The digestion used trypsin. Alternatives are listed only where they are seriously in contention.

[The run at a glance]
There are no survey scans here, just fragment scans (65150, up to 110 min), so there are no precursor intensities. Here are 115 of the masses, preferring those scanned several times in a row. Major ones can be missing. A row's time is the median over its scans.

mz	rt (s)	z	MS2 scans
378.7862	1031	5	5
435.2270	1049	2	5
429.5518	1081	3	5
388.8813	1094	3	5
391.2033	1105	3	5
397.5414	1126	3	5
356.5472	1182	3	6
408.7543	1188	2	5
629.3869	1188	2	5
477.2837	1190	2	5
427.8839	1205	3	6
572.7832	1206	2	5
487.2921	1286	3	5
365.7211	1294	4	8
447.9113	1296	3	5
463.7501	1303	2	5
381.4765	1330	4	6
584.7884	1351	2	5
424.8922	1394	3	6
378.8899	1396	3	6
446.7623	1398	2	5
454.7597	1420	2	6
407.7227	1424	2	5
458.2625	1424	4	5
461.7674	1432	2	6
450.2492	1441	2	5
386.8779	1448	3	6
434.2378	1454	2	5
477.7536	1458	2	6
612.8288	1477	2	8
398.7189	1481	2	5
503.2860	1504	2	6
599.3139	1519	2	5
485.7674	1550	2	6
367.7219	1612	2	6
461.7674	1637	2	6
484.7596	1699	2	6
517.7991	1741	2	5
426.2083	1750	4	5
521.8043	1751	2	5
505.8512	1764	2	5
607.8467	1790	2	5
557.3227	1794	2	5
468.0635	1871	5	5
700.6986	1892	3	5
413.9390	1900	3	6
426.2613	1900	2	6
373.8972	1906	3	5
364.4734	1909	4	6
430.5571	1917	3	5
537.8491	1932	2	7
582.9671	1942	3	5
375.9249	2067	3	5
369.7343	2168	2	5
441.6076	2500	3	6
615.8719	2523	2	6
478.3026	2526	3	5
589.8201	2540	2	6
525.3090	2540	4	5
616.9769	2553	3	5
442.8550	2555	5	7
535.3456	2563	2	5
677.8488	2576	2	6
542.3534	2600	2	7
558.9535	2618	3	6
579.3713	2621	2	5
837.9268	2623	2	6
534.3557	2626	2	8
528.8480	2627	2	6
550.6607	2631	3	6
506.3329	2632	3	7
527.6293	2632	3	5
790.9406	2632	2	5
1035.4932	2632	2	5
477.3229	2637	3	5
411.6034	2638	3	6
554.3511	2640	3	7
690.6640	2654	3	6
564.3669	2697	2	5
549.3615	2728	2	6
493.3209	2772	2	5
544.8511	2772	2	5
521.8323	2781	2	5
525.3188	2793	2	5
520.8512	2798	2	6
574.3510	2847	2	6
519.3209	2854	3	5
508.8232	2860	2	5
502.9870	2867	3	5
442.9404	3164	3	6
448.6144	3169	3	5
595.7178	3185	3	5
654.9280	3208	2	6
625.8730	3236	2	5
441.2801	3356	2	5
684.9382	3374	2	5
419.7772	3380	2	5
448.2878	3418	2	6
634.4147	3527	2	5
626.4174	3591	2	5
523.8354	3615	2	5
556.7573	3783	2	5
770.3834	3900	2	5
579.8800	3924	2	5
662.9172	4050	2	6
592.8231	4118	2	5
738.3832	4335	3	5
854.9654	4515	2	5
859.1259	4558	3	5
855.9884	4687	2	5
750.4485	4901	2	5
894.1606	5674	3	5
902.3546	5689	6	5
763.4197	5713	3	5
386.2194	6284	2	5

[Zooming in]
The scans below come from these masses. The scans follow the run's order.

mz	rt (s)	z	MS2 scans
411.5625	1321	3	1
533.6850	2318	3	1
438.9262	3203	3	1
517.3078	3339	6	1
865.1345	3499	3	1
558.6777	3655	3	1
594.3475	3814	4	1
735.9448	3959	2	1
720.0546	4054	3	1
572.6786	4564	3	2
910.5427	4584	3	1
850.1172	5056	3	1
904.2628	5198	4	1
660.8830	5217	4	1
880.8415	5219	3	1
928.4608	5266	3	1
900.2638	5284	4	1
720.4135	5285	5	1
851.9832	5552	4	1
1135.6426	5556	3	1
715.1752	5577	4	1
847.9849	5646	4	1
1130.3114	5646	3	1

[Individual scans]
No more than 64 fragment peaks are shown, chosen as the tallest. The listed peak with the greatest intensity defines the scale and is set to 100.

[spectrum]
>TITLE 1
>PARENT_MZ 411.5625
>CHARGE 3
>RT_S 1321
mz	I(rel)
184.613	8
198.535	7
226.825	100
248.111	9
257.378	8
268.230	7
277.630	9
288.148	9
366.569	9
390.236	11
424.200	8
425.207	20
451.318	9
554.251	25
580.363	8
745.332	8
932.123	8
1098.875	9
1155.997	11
Fragment matches: 554.251: b4; 425.207: b3; 451.318: y1; 288.148: b2; 277.630: b4++; 580.363: y2
Best match: MRHEVEK(+304.21)
Certainty: 99%

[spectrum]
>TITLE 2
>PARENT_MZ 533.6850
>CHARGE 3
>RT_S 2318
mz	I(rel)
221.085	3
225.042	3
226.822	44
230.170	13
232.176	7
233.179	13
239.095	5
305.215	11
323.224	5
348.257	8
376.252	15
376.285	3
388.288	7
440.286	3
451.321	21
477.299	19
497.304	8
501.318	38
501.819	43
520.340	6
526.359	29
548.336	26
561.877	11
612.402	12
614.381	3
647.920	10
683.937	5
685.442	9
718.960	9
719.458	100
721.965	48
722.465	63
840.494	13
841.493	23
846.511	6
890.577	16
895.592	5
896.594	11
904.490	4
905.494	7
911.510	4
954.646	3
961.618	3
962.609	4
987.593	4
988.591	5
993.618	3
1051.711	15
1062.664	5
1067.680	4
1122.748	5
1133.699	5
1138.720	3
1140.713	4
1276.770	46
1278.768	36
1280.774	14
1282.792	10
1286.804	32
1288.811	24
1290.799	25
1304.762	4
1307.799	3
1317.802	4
Fragment matches: 526.359: y4++; 548.336: b3; 451.321: y1; 477.299: b2; 376.252: b1; 1051.711: y4; 612.402: y6++; 305.215: intact tag; 561.877: y5++; 348.257: a1; 520.340: a3; 1122.748: y5
Best match: (+304.21)-ATAPAK(+304.21)K(+304.21)
Certainty: 98%

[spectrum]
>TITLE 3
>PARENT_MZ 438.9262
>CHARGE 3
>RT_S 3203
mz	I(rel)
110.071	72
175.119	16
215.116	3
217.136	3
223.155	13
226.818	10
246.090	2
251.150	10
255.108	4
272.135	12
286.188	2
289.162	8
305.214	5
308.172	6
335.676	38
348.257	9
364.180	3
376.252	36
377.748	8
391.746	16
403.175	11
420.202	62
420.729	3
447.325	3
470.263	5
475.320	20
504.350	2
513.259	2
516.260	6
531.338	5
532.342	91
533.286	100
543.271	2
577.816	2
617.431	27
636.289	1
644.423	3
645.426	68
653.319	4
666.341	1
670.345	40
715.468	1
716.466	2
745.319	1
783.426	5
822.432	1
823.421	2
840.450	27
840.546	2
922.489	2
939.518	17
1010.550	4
Fragment matches: 533.286: y4; 532.342: b3; 110.071: Imm-H; 645.426: b4; 420.202: y3; 670.345: y5; 335.676: y5++; 376.252: b1; 617.431: a4; 840.450: y7; 475.320: b2; 939.518: y8; 175.119: y1; 391.746: b5++; 223.155: LH-CO internal; 272.135: y2-NH3; 403.175: y3-NH3; 251.150: LH internal; 348.257: a1; 289.162: y2; 308.172: GLH internal; 516.260: y4-NH3; 470.263: y8++; 305.214: intact tag; 783.426: y6; 653.319: y5-NH3; 420.729: y7++; 447.325: a2; 246.090: MN internal; 823.421: y7-NH3; 504.350: a3; 922.489: y8-NH3
Best match: (+304.21)-AVGLHIMNR
Certainty: 99%

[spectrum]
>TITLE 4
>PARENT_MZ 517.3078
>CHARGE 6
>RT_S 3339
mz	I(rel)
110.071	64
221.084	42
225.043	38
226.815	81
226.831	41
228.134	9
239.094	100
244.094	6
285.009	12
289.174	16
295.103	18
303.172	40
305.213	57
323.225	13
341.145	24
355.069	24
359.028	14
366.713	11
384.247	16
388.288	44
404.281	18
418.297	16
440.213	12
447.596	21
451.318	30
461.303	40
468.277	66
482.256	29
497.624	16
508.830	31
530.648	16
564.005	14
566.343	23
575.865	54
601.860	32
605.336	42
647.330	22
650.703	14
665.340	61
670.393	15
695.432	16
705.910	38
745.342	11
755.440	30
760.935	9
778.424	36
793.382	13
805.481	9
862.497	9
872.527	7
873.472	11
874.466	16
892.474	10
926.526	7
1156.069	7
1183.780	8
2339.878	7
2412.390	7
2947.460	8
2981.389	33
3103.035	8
Fragment matches: 468.277: b1; 110.071: Imm-H; 305.213: intact tag; 575.865: b4++; 605.336: b2; 303.172: b2++; 705.910: y10++; 601.860: y8++; 508.830: y6++; 755.440: y11++; 451.318: y1; 341.145: PEN internal; 566.343: y7++; 497.624: b7+++; 384.247: b4+++; 530.648: b8+++; 670.393: y9++; 440.213: PENV internal; 926.526: y14++
Best match: (+304.21)-YHIK(+304.21)PENVVAHADIAPQRK(+304.21)
Certainty: 99%

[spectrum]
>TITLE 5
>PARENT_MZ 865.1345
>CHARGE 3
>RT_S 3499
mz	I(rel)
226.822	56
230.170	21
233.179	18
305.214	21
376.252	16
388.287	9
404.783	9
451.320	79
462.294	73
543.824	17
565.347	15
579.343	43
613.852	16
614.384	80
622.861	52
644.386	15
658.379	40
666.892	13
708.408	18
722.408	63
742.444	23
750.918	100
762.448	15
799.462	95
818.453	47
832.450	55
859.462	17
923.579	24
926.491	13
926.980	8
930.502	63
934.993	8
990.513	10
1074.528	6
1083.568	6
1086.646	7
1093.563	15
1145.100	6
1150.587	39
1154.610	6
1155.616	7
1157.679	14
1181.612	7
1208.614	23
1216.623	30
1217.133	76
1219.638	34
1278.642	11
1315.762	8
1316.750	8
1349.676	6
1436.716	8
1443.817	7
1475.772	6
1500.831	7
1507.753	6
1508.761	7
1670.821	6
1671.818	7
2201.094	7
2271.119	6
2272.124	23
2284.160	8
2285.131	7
Fragment matches: 750.918: b9++; 799.462: y4; 614.384: y2; 451.320: y1; 462.294: b3++; 930.502: y5; 722.408: b8++; 832.450: b10++; 622.861: b6++; 579.343: b5++; 658.379: b7++; 1150.587: y7; 923.579: b3; 742.444: y3; 305.214: intact tag; 859.462: parent-NH3+++; 543.824: b4++; 613.852: b6-H2O++; 376.252: b1; 1093.563: y6; 1157.679: b5; 926.491: b12++; 1278.642: y8; 990.513: b13++; 404.783: b2++; 1436.716: y10; 1315.762: b7; 1443.817: b8; 1508.761: y11 isotope; 1671.818: y12 isotope; 1500.831: b9; 1086.646: b4; 1507.753: y11; 1349.676: y9; 1670.821: y12
Best match: (+304.21)-AK(+304.21)DYASAQGYMGQYK(+304.21)
Certainty: 99%

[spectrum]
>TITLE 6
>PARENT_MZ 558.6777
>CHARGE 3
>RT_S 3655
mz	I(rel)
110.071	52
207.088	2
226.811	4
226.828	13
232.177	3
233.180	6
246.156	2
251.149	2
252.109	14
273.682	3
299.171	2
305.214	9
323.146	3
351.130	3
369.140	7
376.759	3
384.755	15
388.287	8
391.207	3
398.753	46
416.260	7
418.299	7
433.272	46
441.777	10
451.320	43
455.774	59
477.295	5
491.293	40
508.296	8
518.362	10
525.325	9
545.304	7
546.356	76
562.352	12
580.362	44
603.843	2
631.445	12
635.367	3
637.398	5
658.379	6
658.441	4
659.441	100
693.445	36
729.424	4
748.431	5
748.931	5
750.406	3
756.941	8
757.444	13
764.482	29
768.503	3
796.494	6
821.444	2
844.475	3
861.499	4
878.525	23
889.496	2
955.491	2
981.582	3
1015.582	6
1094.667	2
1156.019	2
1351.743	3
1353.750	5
Fragment matches: 659.441: b3; 546.356: b2; 455.774: b5++; 110.071: Imm-H; 433.272: b1; 398.753: b4++; 580.362: y2; 451.320: y1; 491.293: b6++; 693.445: y3; 764.482: y4; 878.525: y5; 252.109: HN internal; 631.445: a3; 562.352: y2-H2O; 518.362: a2; 305.214: intact tag; 508.296: y6++; 1015.582: y6; 796.494: b4; 861.499: y5-NH3; 323.146: HNA internal; 768.503: a4; 981.582: b6; 251.149: LH internal; 603.843: b8-NH3++; 1094.667: b7; 299.171: NAL internal
Best match: (+304.21)-QLLHNALEK(+304.21)
Certainty: 99%

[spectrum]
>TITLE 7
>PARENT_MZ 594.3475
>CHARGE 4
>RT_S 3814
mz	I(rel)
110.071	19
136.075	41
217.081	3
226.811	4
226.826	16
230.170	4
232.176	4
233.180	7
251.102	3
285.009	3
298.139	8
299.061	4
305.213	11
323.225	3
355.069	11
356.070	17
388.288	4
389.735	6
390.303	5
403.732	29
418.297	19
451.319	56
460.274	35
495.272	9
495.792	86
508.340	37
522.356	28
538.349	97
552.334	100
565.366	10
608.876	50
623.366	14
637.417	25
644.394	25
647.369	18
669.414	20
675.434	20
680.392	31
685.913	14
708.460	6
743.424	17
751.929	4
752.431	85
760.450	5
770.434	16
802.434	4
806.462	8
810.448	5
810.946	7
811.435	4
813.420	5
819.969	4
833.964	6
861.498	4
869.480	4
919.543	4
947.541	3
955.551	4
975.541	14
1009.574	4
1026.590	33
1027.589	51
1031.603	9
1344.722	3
Fragment matches: 552.334: b7++; 538.349: y2; 495.792: b6++; 752.431: b11++; 451.319: y1; 608.876: b8++; 136.075: Imm-Y; 460.274: b5++; 403.732: b4++; 637.417: y3; 644.394: b9++; 110.071: Imm-H; 743.424: b11-H2O++; 685.913: b10-H2O++; 305.213: intact tag; 806.462: b4; 708.460: y4; 833.964: b12++; 869.480: b13++; 919.543: b5; 217.081: TD internal
Best match: (+304.21)-QVHHIAIIATDYAVSK(+304.21)
Certainty: 99%

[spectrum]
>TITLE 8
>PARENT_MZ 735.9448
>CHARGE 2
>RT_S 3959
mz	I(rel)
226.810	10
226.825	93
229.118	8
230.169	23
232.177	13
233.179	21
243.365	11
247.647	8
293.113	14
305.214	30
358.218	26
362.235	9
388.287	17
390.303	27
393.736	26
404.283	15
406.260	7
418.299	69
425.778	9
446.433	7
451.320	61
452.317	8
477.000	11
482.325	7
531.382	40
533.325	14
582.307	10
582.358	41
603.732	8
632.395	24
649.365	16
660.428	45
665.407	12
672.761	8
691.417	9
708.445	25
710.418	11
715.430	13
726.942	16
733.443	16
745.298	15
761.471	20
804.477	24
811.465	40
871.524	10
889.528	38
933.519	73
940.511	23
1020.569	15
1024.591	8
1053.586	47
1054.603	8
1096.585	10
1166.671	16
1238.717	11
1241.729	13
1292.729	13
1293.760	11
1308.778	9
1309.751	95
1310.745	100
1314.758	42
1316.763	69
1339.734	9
Fragment matches: 418.299: b1; 451.320: y1; 1053.586: y6; 660.428: b3; 582.358: y2; 531.382: b2; 811.465: y4; 889.528: b5; 305.214: intact tag; 390.303: a1; 940.511: y5; 761.471: b4; 726.942: parent-H2O++; 1020.569: b6; 710.418: y3; 871.524: b5-H2O
Best match: (+304.21)-LLETQMK(+304.21)
Certainty: 99%

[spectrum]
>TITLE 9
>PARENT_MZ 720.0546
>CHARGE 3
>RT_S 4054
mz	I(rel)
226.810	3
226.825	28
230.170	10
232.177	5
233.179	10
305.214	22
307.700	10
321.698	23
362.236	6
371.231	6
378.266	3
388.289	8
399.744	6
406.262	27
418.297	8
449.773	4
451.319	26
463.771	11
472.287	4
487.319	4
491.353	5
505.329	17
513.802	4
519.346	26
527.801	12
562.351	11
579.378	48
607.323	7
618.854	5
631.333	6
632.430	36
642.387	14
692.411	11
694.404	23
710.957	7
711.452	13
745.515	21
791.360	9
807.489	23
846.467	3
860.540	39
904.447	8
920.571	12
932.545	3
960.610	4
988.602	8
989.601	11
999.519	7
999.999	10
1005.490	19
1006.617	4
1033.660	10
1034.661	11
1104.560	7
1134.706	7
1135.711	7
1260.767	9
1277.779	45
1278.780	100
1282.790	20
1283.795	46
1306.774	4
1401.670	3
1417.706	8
Fragment matches: 321.698: b3++; 305.214: intact tag; 1005.490: y8; 505.329: b2; 642.387: b3; 527.801: b7++; 463.771: b6++; 791.360: y6; 418.297: b1; 1417.706: y12; 904.447: y7; 1104.560: y9; 399.744: b5++; 631.333: y5; 371.231: b4++; 618.854: b9-H2O++; 487.319: b2-H2O
Best match: (+304.21)-LSHVGQQVTLC(+57.02)GWVNR
Certainty: 99%

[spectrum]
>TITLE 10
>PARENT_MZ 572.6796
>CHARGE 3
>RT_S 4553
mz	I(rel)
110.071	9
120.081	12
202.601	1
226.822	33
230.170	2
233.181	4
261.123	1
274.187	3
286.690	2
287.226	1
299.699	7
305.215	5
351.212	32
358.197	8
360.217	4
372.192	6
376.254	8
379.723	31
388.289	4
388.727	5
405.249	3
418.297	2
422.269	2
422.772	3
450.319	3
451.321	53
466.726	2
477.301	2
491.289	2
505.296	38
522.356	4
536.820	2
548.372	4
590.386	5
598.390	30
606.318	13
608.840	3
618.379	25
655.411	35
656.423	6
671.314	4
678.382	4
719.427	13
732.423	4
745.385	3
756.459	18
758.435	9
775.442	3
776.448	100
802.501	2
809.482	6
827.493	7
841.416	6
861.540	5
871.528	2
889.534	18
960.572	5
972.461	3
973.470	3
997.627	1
Fragment matches: 776.448: b5; 451.321: y1; 505.296: b2; 655.411: y3; 598.390: y2; 618.379: b3; 756.459: y4; 889.534: b6; 719.427: b4; 120.081: Imm-F; 758.435: b5-H2O; 376.254: b1; 299.699: y2++; 827.493: y5; 809.482: y5-H2O; 861.540: a6; 305.215: intact tag; 960.572: b7; 590.386: a3; 405.249: y5-H2O++; 477.301: a2; 871.528: b6-H2O
Best match: (+304.21)-AEITGLATGFK(+304.21)
Certainty: 99%

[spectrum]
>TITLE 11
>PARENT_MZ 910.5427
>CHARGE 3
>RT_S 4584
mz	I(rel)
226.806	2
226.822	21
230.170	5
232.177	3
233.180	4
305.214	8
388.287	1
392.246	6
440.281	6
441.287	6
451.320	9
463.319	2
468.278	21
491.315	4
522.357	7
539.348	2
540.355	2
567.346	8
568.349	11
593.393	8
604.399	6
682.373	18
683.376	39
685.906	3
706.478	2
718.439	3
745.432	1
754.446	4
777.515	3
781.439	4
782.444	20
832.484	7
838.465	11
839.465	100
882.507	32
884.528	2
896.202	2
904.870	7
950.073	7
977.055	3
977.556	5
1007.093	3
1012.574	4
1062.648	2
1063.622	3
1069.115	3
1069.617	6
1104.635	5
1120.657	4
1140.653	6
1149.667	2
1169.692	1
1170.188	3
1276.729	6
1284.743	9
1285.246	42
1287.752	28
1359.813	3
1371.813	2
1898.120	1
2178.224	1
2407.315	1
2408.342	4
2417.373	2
Fragment matches: 451.320: y1; 305.214: intact tag; 593.393: y3; 522.357: y2; 832.484: b5; 904.870: parent-NH3+++; 604.399: b3; 392.246: b1; 1069.617: b18++ isotope; 977.556: b16++ isotope; 1104.635: b19++; 1012.574: b17++; 491.315: b2; 685.906: b10++; 718.439: b4; 977.055: b16++; 1063.622: y18++; 777.515: y5; 1069.115: b18++; 1359.813: y11; 1170.188: y20++ isotope; 706.478: y4; 463.319: a2; 1062.648: y8; 1169.692: y20++
Best match: (+304.21)-SVLNNPSVVRPVTVGEALAAK(+304.21)
Certainty: 99%

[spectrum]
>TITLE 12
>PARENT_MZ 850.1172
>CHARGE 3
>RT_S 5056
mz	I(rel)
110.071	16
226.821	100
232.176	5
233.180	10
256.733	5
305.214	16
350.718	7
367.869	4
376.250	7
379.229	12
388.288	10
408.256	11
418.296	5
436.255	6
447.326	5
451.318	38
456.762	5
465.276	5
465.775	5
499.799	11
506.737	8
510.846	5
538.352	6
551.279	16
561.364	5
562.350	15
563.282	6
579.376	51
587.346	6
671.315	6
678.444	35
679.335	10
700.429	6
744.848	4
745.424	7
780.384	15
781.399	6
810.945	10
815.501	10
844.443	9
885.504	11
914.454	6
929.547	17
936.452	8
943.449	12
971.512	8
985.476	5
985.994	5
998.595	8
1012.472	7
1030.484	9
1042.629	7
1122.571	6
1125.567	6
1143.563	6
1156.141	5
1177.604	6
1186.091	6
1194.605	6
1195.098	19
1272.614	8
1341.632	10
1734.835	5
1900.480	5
Fragment matches: 579.376: y2; 451.318: y1; 678.444: y3; 929.547: y5; 305.214: intact tag; 110.071: Imm-H; 551.279: b2; 562.350: y2-NH3; 780.384: b4; 943.449: b5; 408.256: y4++; 815.501: y4; 679.335: b3; 1341.632: b9-H2O; 844.443: parent-NH3+++; 1030.484: b6; 1272.614: b8; 1042.629: y6; 1012.472: b6-H2O; 436.255: b1; 1143.563: b7; 456.762: y5-NH3++; 465.775: y5++ isotope; 985.476: b14++; 561.364: y2-H2O; 465.276: y5++
Best match: (+304.21)-MDQTYSLESFLNHVQK(+304.21)
Certainty: 99%

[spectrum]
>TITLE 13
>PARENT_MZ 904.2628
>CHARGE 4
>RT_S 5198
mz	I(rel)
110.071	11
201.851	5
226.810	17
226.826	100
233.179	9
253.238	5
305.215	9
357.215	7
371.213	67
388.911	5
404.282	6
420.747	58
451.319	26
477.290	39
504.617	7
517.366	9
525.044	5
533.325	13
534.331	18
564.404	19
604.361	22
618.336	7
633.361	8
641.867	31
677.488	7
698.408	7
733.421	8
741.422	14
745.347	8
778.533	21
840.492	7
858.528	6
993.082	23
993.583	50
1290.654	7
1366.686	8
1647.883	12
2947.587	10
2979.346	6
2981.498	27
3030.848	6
Fragment matches: 371.213: b4++; 420.747: b5++; 993.583: y13++ isotope; 477.290: b6++; 641.867: b9++; 451.319: y1; 993.082: y13++; 604.361: b3; 778.533: y4; 564.404: y2; 741.422: b4; 533.325: b2; 110.071: Imm-H; 305.215: intact tag; 698.408: b10++; 677.488: y3; 840.492: b5; 858.528: y10++
Best match: (+304.21)-LDAHVLITDLSM(+15.99)PGDK(+304.21)YGDGITLIK(+304.21)
Certainty: 99%

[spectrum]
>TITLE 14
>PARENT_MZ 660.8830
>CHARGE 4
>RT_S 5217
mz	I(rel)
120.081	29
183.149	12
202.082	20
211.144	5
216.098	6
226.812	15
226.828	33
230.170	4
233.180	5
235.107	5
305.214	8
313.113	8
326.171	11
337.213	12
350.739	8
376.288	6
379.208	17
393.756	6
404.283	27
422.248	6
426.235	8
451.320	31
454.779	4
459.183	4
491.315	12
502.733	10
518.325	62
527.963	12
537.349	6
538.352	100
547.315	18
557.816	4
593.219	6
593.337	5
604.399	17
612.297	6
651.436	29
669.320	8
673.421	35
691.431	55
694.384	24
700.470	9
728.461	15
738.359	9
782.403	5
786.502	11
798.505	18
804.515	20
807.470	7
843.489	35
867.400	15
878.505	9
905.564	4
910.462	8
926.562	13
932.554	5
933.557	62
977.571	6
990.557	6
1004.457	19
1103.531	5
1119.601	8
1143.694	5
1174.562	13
Fragment matches: 538.352: y2; 933.557: b6; 691.431: b4; 673.421: b4-H2O; 451.320: y1; 651.436: y3; 120.081: Imm-F; 404.283: b1; 804.515: b5; 798.505: y4; 604.399: b3; 926.562: y5; 183.149: PI-CO internal; 491.315: b2; 786.502: b5-H2O; 426.235: PISQ internal; 305.214: intact tag; 216.098: SQ internal; 376.288: a1; 612.297: PISQAD internal; 211.144: PI internal; 1143.694: b8; 454.779: y5-H2O++; 905.564: a6
Best match: (+304.21)-VSLSIEPISQADGIQFISK(+304.21)
Certainty: 99%

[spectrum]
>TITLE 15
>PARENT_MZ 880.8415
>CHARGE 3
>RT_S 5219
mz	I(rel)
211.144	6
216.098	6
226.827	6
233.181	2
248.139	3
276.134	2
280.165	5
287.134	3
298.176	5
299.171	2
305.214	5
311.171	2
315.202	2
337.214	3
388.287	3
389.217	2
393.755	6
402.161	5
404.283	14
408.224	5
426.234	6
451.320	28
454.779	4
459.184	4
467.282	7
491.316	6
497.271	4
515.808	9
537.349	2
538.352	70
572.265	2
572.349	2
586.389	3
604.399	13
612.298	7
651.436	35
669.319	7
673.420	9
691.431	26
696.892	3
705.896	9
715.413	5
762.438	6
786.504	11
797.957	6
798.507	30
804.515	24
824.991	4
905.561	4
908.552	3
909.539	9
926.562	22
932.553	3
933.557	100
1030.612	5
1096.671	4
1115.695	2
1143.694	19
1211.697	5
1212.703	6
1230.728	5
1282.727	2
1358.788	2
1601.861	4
Same neutral mass as scan 14, at another charge and at about the same time. Recurring here: that scan's b5, b6, b8, y1, y2, y3, y4 and y5.
Fragment matches: 933.557: b6; 538.352: y2; 651.436: y3; 798.507: y4; 451.320: y1; 691.431: b4; 804.515: b5; 926.562: y5; 1143.694: b8; 404.283: b1; 604.399: b3; 786.504: b5-H2O; 705.896: y10++; 909.539: y5-NH3; 673.420: b4-H2O; 612.298: PISQAD internal; 216.098: SQ internal; 426.234: PISQ internal; 1212.703: y8 isotope; 491.316: b2; 211.144: PI internal; 298.176: PIS internal; 1030.612: b7; 280.165: PIS-H2O internal; 1211.697: y8; 402.161: SQAD internal; 305.214: intact tag; 1230.728: b9; 905.561: a6; 454.779: y5-H2O++; 1096.671: y7; 497.271: PISQA internal; 1601.861: b13; 696.892: y10-H2O++; 248.139: QF-CO internal; 908.552: y5-H2O; 287.134: SQA internal; 586.389: b3-H2O; 1358.788: b10; 276.134: QF internal; 299.171: GIQ internal; 389.217: IQF internal; 1115.695: a8; 1282.727: y9
Best match: (+304.21)-VSLSIEPISQADGIQFISK(+304.21)
Certainty: 99%

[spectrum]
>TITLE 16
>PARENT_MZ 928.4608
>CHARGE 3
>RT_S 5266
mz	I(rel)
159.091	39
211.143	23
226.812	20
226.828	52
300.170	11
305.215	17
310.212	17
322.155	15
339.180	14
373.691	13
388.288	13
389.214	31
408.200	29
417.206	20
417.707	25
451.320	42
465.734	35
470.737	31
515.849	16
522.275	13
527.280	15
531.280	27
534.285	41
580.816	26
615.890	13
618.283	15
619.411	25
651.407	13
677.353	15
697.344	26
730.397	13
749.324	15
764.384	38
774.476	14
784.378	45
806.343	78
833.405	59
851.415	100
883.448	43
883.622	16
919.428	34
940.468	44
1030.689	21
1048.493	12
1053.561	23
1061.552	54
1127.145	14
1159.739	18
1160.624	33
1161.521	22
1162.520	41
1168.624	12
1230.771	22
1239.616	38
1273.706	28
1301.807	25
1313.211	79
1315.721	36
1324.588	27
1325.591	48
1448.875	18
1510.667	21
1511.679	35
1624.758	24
Fragment matches: 851.415: b6; 806.343: y7; 833.405: b6-H2O; 1061.552: b8; 159.091: Imm-W; 764.384: b5; 1511.679: y12 isotope; 919.428: y8; 1160.624: b9; 389.214: y3; 1273.706: b10; 1324.588: y11; 1161.521: y10; 1510.667: y12; 310.212: PLV internal; 305.215: intact tag; 618.283: y5; 677.353: b4; 749.324: y6
Best match: (+304.21)-SNNGSSPLVLWYNQLGMNDVDR
Certainty: 99%

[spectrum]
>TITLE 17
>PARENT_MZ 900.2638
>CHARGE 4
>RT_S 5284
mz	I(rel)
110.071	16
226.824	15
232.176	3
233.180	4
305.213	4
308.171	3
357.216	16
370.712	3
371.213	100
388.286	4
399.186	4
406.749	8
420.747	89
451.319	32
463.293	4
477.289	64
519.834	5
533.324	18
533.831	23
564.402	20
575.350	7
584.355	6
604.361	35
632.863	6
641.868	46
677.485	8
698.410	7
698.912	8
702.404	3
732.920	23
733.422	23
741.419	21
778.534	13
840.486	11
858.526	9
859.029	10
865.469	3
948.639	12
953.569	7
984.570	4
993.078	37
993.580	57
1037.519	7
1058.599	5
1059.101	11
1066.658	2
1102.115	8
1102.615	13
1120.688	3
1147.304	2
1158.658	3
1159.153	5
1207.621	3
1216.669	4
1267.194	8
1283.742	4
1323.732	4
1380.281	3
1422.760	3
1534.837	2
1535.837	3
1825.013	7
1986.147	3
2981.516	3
Compared with scan 13, the neutral mass is about 16.00 Da lighter. Shared peaks include that scan's b9++, b10++, y1, y2, y3, y4, y10++ and y13++.
Fragment matches: 371.213: b4++; 420.747: b5++; 477.289: b6++; 993.580: y13++ isotope; 641.868: b9++; 993.078: y13++; 604.361: b3; 451.319: y1; 533.831: b7++; 733.422: b11-H2O++ isotope; 732.920: b11-H2O++; 741.419: b4; 564.402: y2; 533.324: b2; 110.071: Imm-H; 1102.615: y15++ isotope; 778.534: y4; 948.639: y6; 840.486: b5; 1059.101: y14++ isotope; 859.029: y10++ isotope; 858.526: y10++; 677.485: y3; 698.912: b10++ isotope; 1102.115: y15++; 575.350: b8-H2O++; 698.410: b10++; 953.569: b6; 584.355: b8++; 632.863: b9-H2O++; 1058.599: y14++; 1159.153: y16++ isotope; 1283.742: y9; 305.213: intact tag; 984.570: y13-NH3++; 1120.688: y8; 702.404: PGDK(+304.21) internal; 1158.658: y16++; 308.171: AHV internal; 865.469: PGDK(+304.21)Y internal; 1066.658: b7
Best match: (+304.21)-LDAHVLITDLSMPGDK(+304.21)YGDGITLIK(+304.21)
Certainty: 99%

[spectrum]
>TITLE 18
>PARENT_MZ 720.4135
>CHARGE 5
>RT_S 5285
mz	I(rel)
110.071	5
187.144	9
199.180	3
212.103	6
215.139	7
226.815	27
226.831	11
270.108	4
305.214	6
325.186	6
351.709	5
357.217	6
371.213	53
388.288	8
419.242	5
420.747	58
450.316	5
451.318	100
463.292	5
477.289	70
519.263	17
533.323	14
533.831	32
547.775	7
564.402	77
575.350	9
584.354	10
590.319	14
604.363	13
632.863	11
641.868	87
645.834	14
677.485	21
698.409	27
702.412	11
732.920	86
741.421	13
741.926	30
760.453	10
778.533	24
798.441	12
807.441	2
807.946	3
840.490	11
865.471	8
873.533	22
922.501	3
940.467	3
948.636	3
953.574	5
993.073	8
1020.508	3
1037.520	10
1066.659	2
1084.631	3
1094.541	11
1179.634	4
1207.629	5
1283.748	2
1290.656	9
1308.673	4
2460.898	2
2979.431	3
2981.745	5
The same neutral mass as scan 17, at another charge and at about the same time. Recurring here: that scan's b10++, y1, y2, y3, y4, y6, y9 and y13++.
Fragment matches: 451.318: y1; 641.868: b9++; 732.920: b11-H2O++; 564.402: y2; 477.289: b6++; 420.747: b5++; 371.213: b4++; 533.831: b7++; 741.926: b11++; 698.409: b10++; 778.533: y4; 677.485: y3; 533.323: b2; 604.363: b3; 741.421: b4; 798.441: b12-H2O++; 702.412: PGDK(+304.21) internal; 632.863: b9-H2O++; 840.490: b5; 584.354: b8++; 575.350: b8-H2O++; 187.144: IT-CO internal; 993.073: y13++; 865.471: PGDK(+304.21)Y internal; 215.139: IT internal; 305.214: intact tag; 110.071: Imm-H; 953.574: b6; 270.108: PGD internal; 948.636: y6; 807.946: b12++ isotope; 1283.748: y9; 1066.659: b7; 807.441: b12++
Best match: (+304.21)-LDAHVLITDLSMPGDK(+304.21)YGDGITLIK(+304.21)
Certainty: 99%

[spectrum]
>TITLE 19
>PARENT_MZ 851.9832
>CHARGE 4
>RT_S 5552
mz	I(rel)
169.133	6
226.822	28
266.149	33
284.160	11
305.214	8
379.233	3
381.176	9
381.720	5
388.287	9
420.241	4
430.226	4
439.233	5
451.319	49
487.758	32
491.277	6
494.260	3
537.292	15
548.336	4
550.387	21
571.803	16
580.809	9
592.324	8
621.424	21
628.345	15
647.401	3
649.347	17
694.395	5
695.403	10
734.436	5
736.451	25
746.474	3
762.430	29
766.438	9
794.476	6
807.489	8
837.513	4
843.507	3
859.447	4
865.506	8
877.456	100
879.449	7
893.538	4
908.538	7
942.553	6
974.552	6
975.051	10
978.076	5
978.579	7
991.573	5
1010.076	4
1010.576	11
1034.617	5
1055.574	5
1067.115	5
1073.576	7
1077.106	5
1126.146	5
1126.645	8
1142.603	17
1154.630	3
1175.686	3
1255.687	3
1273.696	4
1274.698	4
Fragment matches: 877.456: b6; 451.319: y1; 266.149: PVS-H2O internal; 762.430: b5; 736.451: y4; 550.387: y2; 621.424: y3; 649.347: b4; 1142.603: b9-H2O; 284.160: PVS internal; 975.051: y12++ isotope; 695.403: FDK(+304.21) internal; 766.438: AFDK(+304.21) internal; 592.324: b3; 1126.645: b16++ isotope; 807.489: y5; 305.214: intact tag; 908.538: y6; 978.579: y13-CH4SO++ isotope; 1073.576: b8; 974.552: y12++; 491.277: b2; 794.476: FDK(+304.21)V internal; 942.553: y12-CH4SO++; 1055.574: y7; 1126.146: b16++; 991.573: y7-CH4SO; 734.436: a5; 978.076: y13-CH4SO++; 1010.076: y13++; 420.241: b1; 859.447: b6-H2O; 548.336: DK(+304.21) internal; 1274.698: b10 isotope; 1273.696: b10; 843.507: y10++; 1255.687: b10-H2O; 647.401: DK(+304.21)V internal; 746.474: DK(+304.21)VV internal; 1175.686: b17++; 1154.630: y8
Best match: (+304.21)-DATGIDPVSLIAFDK(+304.21)VVM(+15.99)TADAVK(+304.21)
Certainty: 99%

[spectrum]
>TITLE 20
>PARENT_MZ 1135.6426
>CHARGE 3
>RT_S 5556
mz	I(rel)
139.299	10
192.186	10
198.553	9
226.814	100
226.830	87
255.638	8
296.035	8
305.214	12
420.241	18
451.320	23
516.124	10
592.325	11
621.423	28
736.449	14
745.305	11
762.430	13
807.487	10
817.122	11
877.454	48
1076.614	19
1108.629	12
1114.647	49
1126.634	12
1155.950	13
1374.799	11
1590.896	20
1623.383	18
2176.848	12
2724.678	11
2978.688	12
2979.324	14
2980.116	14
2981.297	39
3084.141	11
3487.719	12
The same neutral mass as scan 19, at another charge and at about the same time. Recurring here: that scan's b1, b3, b5, b6, y1, y3, y4 and y5.
Fragment matches: 1114.647: y15-NH3++; 877.454: b6; 621.423: y3; 451.320: y1; 1076.614: b15++; 420.241: b1; 736.449: y4; 762.430: b5; 305.214: intact tag; 592.325: b3; 807.487: y5
Best match: (+304.21)-DATGIDPVSLIAFDK(+304.21)VVM(+15.99)TADAVK(+304.21)
Certainty: 90%

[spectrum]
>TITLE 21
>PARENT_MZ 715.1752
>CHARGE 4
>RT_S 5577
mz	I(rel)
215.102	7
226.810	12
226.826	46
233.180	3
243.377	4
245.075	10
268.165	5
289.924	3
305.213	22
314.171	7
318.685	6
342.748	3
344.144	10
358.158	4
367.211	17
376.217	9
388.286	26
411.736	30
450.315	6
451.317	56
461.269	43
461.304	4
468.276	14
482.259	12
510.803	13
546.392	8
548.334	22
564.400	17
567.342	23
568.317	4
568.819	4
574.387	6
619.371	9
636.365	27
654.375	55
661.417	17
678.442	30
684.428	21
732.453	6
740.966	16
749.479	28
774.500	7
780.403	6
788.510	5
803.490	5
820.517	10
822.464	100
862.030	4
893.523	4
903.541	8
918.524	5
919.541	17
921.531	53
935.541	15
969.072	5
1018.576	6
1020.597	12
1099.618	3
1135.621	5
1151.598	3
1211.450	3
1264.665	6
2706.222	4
Fragment matches: 822.464: b5; 451.317: y1; 654.375: b3; 921.531: b6; 678.442: y3; 749.479: y4; 636.365: b3-H2O; 567.342: b2; 305.213: intact tag; 548.334: K(+304.21)D internal; 684.428: y7++; 919.541: y11++; 661.417: y3-NH3; 564.400: y2; 740.966: y8++; 935.541: y6; 468.276: b1; 1020.597: b7; 482.259: PAVVD internal; 344.144: VDE internal; 820.517: y5; 245.075: DE internal; 619.371: K(+304.21)DA internal; 546.392: y2-H2O; 314.171: VVD internal; 774.500: LLK(+304.21)D internal; 215.102: VD internal; 1264.665: b9; 732.453: y4-NH3; 788.510: ELLK(+304.21) internal; 803.490: y5-NH3; 268.165: PAV internal; 969.072: y12++; 1135.621: b8; 358.158: DEL internal; 862.030: y10++
Best match: (+304.21)-YVSPAVVDELLK(+304.21)DAANLK(+304.21)
Certainty: 99%

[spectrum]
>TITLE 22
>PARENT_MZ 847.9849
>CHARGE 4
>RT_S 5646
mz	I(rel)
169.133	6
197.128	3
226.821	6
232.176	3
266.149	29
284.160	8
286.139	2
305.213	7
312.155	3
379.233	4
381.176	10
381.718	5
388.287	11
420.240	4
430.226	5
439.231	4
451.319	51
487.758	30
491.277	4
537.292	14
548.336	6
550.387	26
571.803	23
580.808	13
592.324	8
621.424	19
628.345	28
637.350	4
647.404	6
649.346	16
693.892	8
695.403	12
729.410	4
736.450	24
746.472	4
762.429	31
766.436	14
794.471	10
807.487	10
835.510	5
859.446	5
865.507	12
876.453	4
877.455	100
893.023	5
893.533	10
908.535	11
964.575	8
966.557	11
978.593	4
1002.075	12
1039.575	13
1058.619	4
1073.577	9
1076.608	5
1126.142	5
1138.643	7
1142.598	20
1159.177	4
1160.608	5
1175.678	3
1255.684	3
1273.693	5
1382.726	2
Relative to scan 19, the neutral mass is about 15.99 Da lighter. The peaks in common include scan 19's b16++, b17++, y1, y2, y3, y4, y5 and y6. Moved by the same mass, divided by the ion's charge: scan 19's y7 to 1039.575, y8 to 1138.643, y10++ to 835.510, y12++ to 966.557, y13++ to 1002.075.
Fragment matches: 877.455: b6; 451.319: y1; 762.429: b5; 266.149: PVS-H2O internal; 550.387: y2; 736.450: y4; 1142.598: b9-H2O; 621.424: y3; 649.346: b4; 766.436: AFDK(+304.21) internal; 1039.575: y7; 695.403: FDK(+304.21) internal; 1002.075: y13++; 908.535: y6; 966.557: y12++; 807.487: y5; 794.471: FDK(+304.21)V internal; 1073.577: b8; 284.160: PVS internal; 592.324: b3; 305.213: intact tag; 1138.643: y8; 647.404: DK(+304.21)V internal; 169.133: PV-CO internal; 548.336: DK(+304.21) internal; 893.023: y11++; 835.510: y10++; 1126.142: b16++; 1273.693: b10; 1160.608: b9; 1076.608: b15++; 859.446: b6-H2O; 491.277: b2; 420.240: b1; 1058.619: y14++; 746.472: DK(+304.21)VV internal; 1255.684: b10-H2O; 197.128: PV internal; 1175.678: b17++; 312.155: DPV internal; 286.139: GID internal
Best match: (+304.21)-DATGIDPVSLIAFDK(+304.21)VVMTADAVK(+304.21)
Certainty: 99%

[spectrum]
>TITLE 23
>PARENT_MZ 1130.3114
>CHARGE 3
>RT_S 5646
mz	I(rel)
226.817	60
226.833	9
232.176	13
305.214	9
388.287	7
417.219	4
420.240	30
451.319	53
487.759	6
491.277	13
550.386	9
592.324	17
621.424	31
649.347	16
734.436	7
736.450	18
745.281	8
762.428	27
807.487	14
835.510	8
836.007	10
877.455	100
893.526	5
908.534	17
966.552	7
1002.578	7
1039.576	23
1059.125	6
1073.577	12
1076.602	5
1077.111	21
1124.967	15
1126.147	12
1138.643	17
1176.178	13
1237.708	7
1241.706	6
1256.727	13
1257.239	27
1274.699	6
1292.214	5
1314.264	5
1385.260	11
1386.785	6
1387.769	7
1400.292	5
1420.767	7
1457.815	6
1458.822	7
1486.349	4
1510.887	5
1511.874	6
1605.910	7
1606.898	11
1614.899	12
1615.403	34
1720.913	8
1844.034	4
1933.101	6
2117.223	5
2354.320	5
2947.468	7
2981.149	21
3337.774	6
The same neutral mass as scan 22, at another charge and at about the same time. The peaks in common include that scan's y3, y4, y5, y6, y7, y8, y10++ and y12++.
Fragment matches: 877.455: b6; 451.319: y1; 621.424: y3; 420.240: b1; 1257.239: y18++ isotope; 762.428: b5; 1039.576: y7; 736.450: y4; 908.534: y6; 1138.643: y8; 592.324: b3; 649.347: b4; 807.487: y5; 491.277: b2; 1256.727: y18++; 1126.147: b16++; 1073.577: b8; 836.007: y10++ isotope; 305.214: intact tag; 550.386: y2; 835.510: y10++; 1458.822: b12 isotope; 966.552: y12++; 1237.708: y9; 734.436: a5; 1457.815: b12; 1386.785: b11; 1076.602: b15++
Best match: (+304.21)-DATGIDPVSLIAFDK(+304.21)VVMTADAVK(+304.21)
Certainty: 99%

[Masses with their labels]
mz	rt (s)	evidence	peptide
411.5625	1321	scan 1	MRHEVEK(+304.21)
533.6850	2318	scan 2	(+304.21)-ATAPAK(+304.21)K(+304.21)
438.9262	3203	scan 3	(+304.21)-AVGLHIMNR
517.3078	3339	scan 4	(+304.21)-YHIK(+304.21)PENVVAHADIAPQRK(+304.21)
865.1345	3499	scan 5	(+304.21)-AK(+304.21)DYASAQGYMGQYK(+304.21)
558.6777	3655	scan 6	(+304.21)-QLLHNALEK(+304.21)
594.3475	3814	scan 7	(+304.21)-QVHHIAIIATDYAVSK(+304.21)
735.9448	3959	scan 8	(+304.21)-LLETQMK(+304.21)
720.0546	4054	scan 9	(+304.21)-LSHVGQQVTLC(+57.02)GWVNR
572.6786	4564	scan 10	(+304.21)-AEITGLATGFK(+304.21)
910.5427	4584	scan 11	(+304.21)-SVLNNPSVVRPVTVGEALAAK(+304.21)
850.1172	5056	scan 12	(+304.21)-MDQTYSLESFLNHVQK(+304.21)
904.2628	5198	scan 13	(+304.21)-LDAHVLITDLSM(+15.99)PGDK(+304.21)YGDGITLIK(+304.21)
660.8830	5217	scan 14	(+304.21)-VSLSIEPISQADGIQFISK(+304.21)
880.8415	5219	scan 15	(+304.21)-VSLSIEPISQADGIQFISK(+304.21)
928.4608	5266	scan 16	(+304.21)-SNNGSSPLVLWYNQLGMNDVDR
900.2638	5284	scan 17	(+304.21)-LDAHVLITDLSMPGDK(+304.21)YGDGITLIK(+304.21)
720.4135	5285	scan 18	(+304.21)-LDAHVLITDLSMPGDK(+304.21)YGDGITLIK(+304.21)
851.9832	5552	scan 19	(+304.21)-DATGIDPVSLIAFDK(+304.21)VVM(+15.99)TADAVK(+304.21)
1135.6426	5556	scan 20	(+304.21)-DATGIDPVSLIAFDK(+304.21)VVM(+15.99)TADAVK(+304.21)
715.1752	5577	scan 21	(+304.21)-YVSPAVVDELLK(+304.21)DAANLK(+304.21)
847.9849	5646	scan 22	(+304.21)-DATGIDPVSLIAFDK(+304.21)VVMTADAVK(+304.21)
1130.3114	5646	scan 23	(+304.21)-DATGIDPVSLIAFDK(+304.21)VVMTADAVK(+304.21)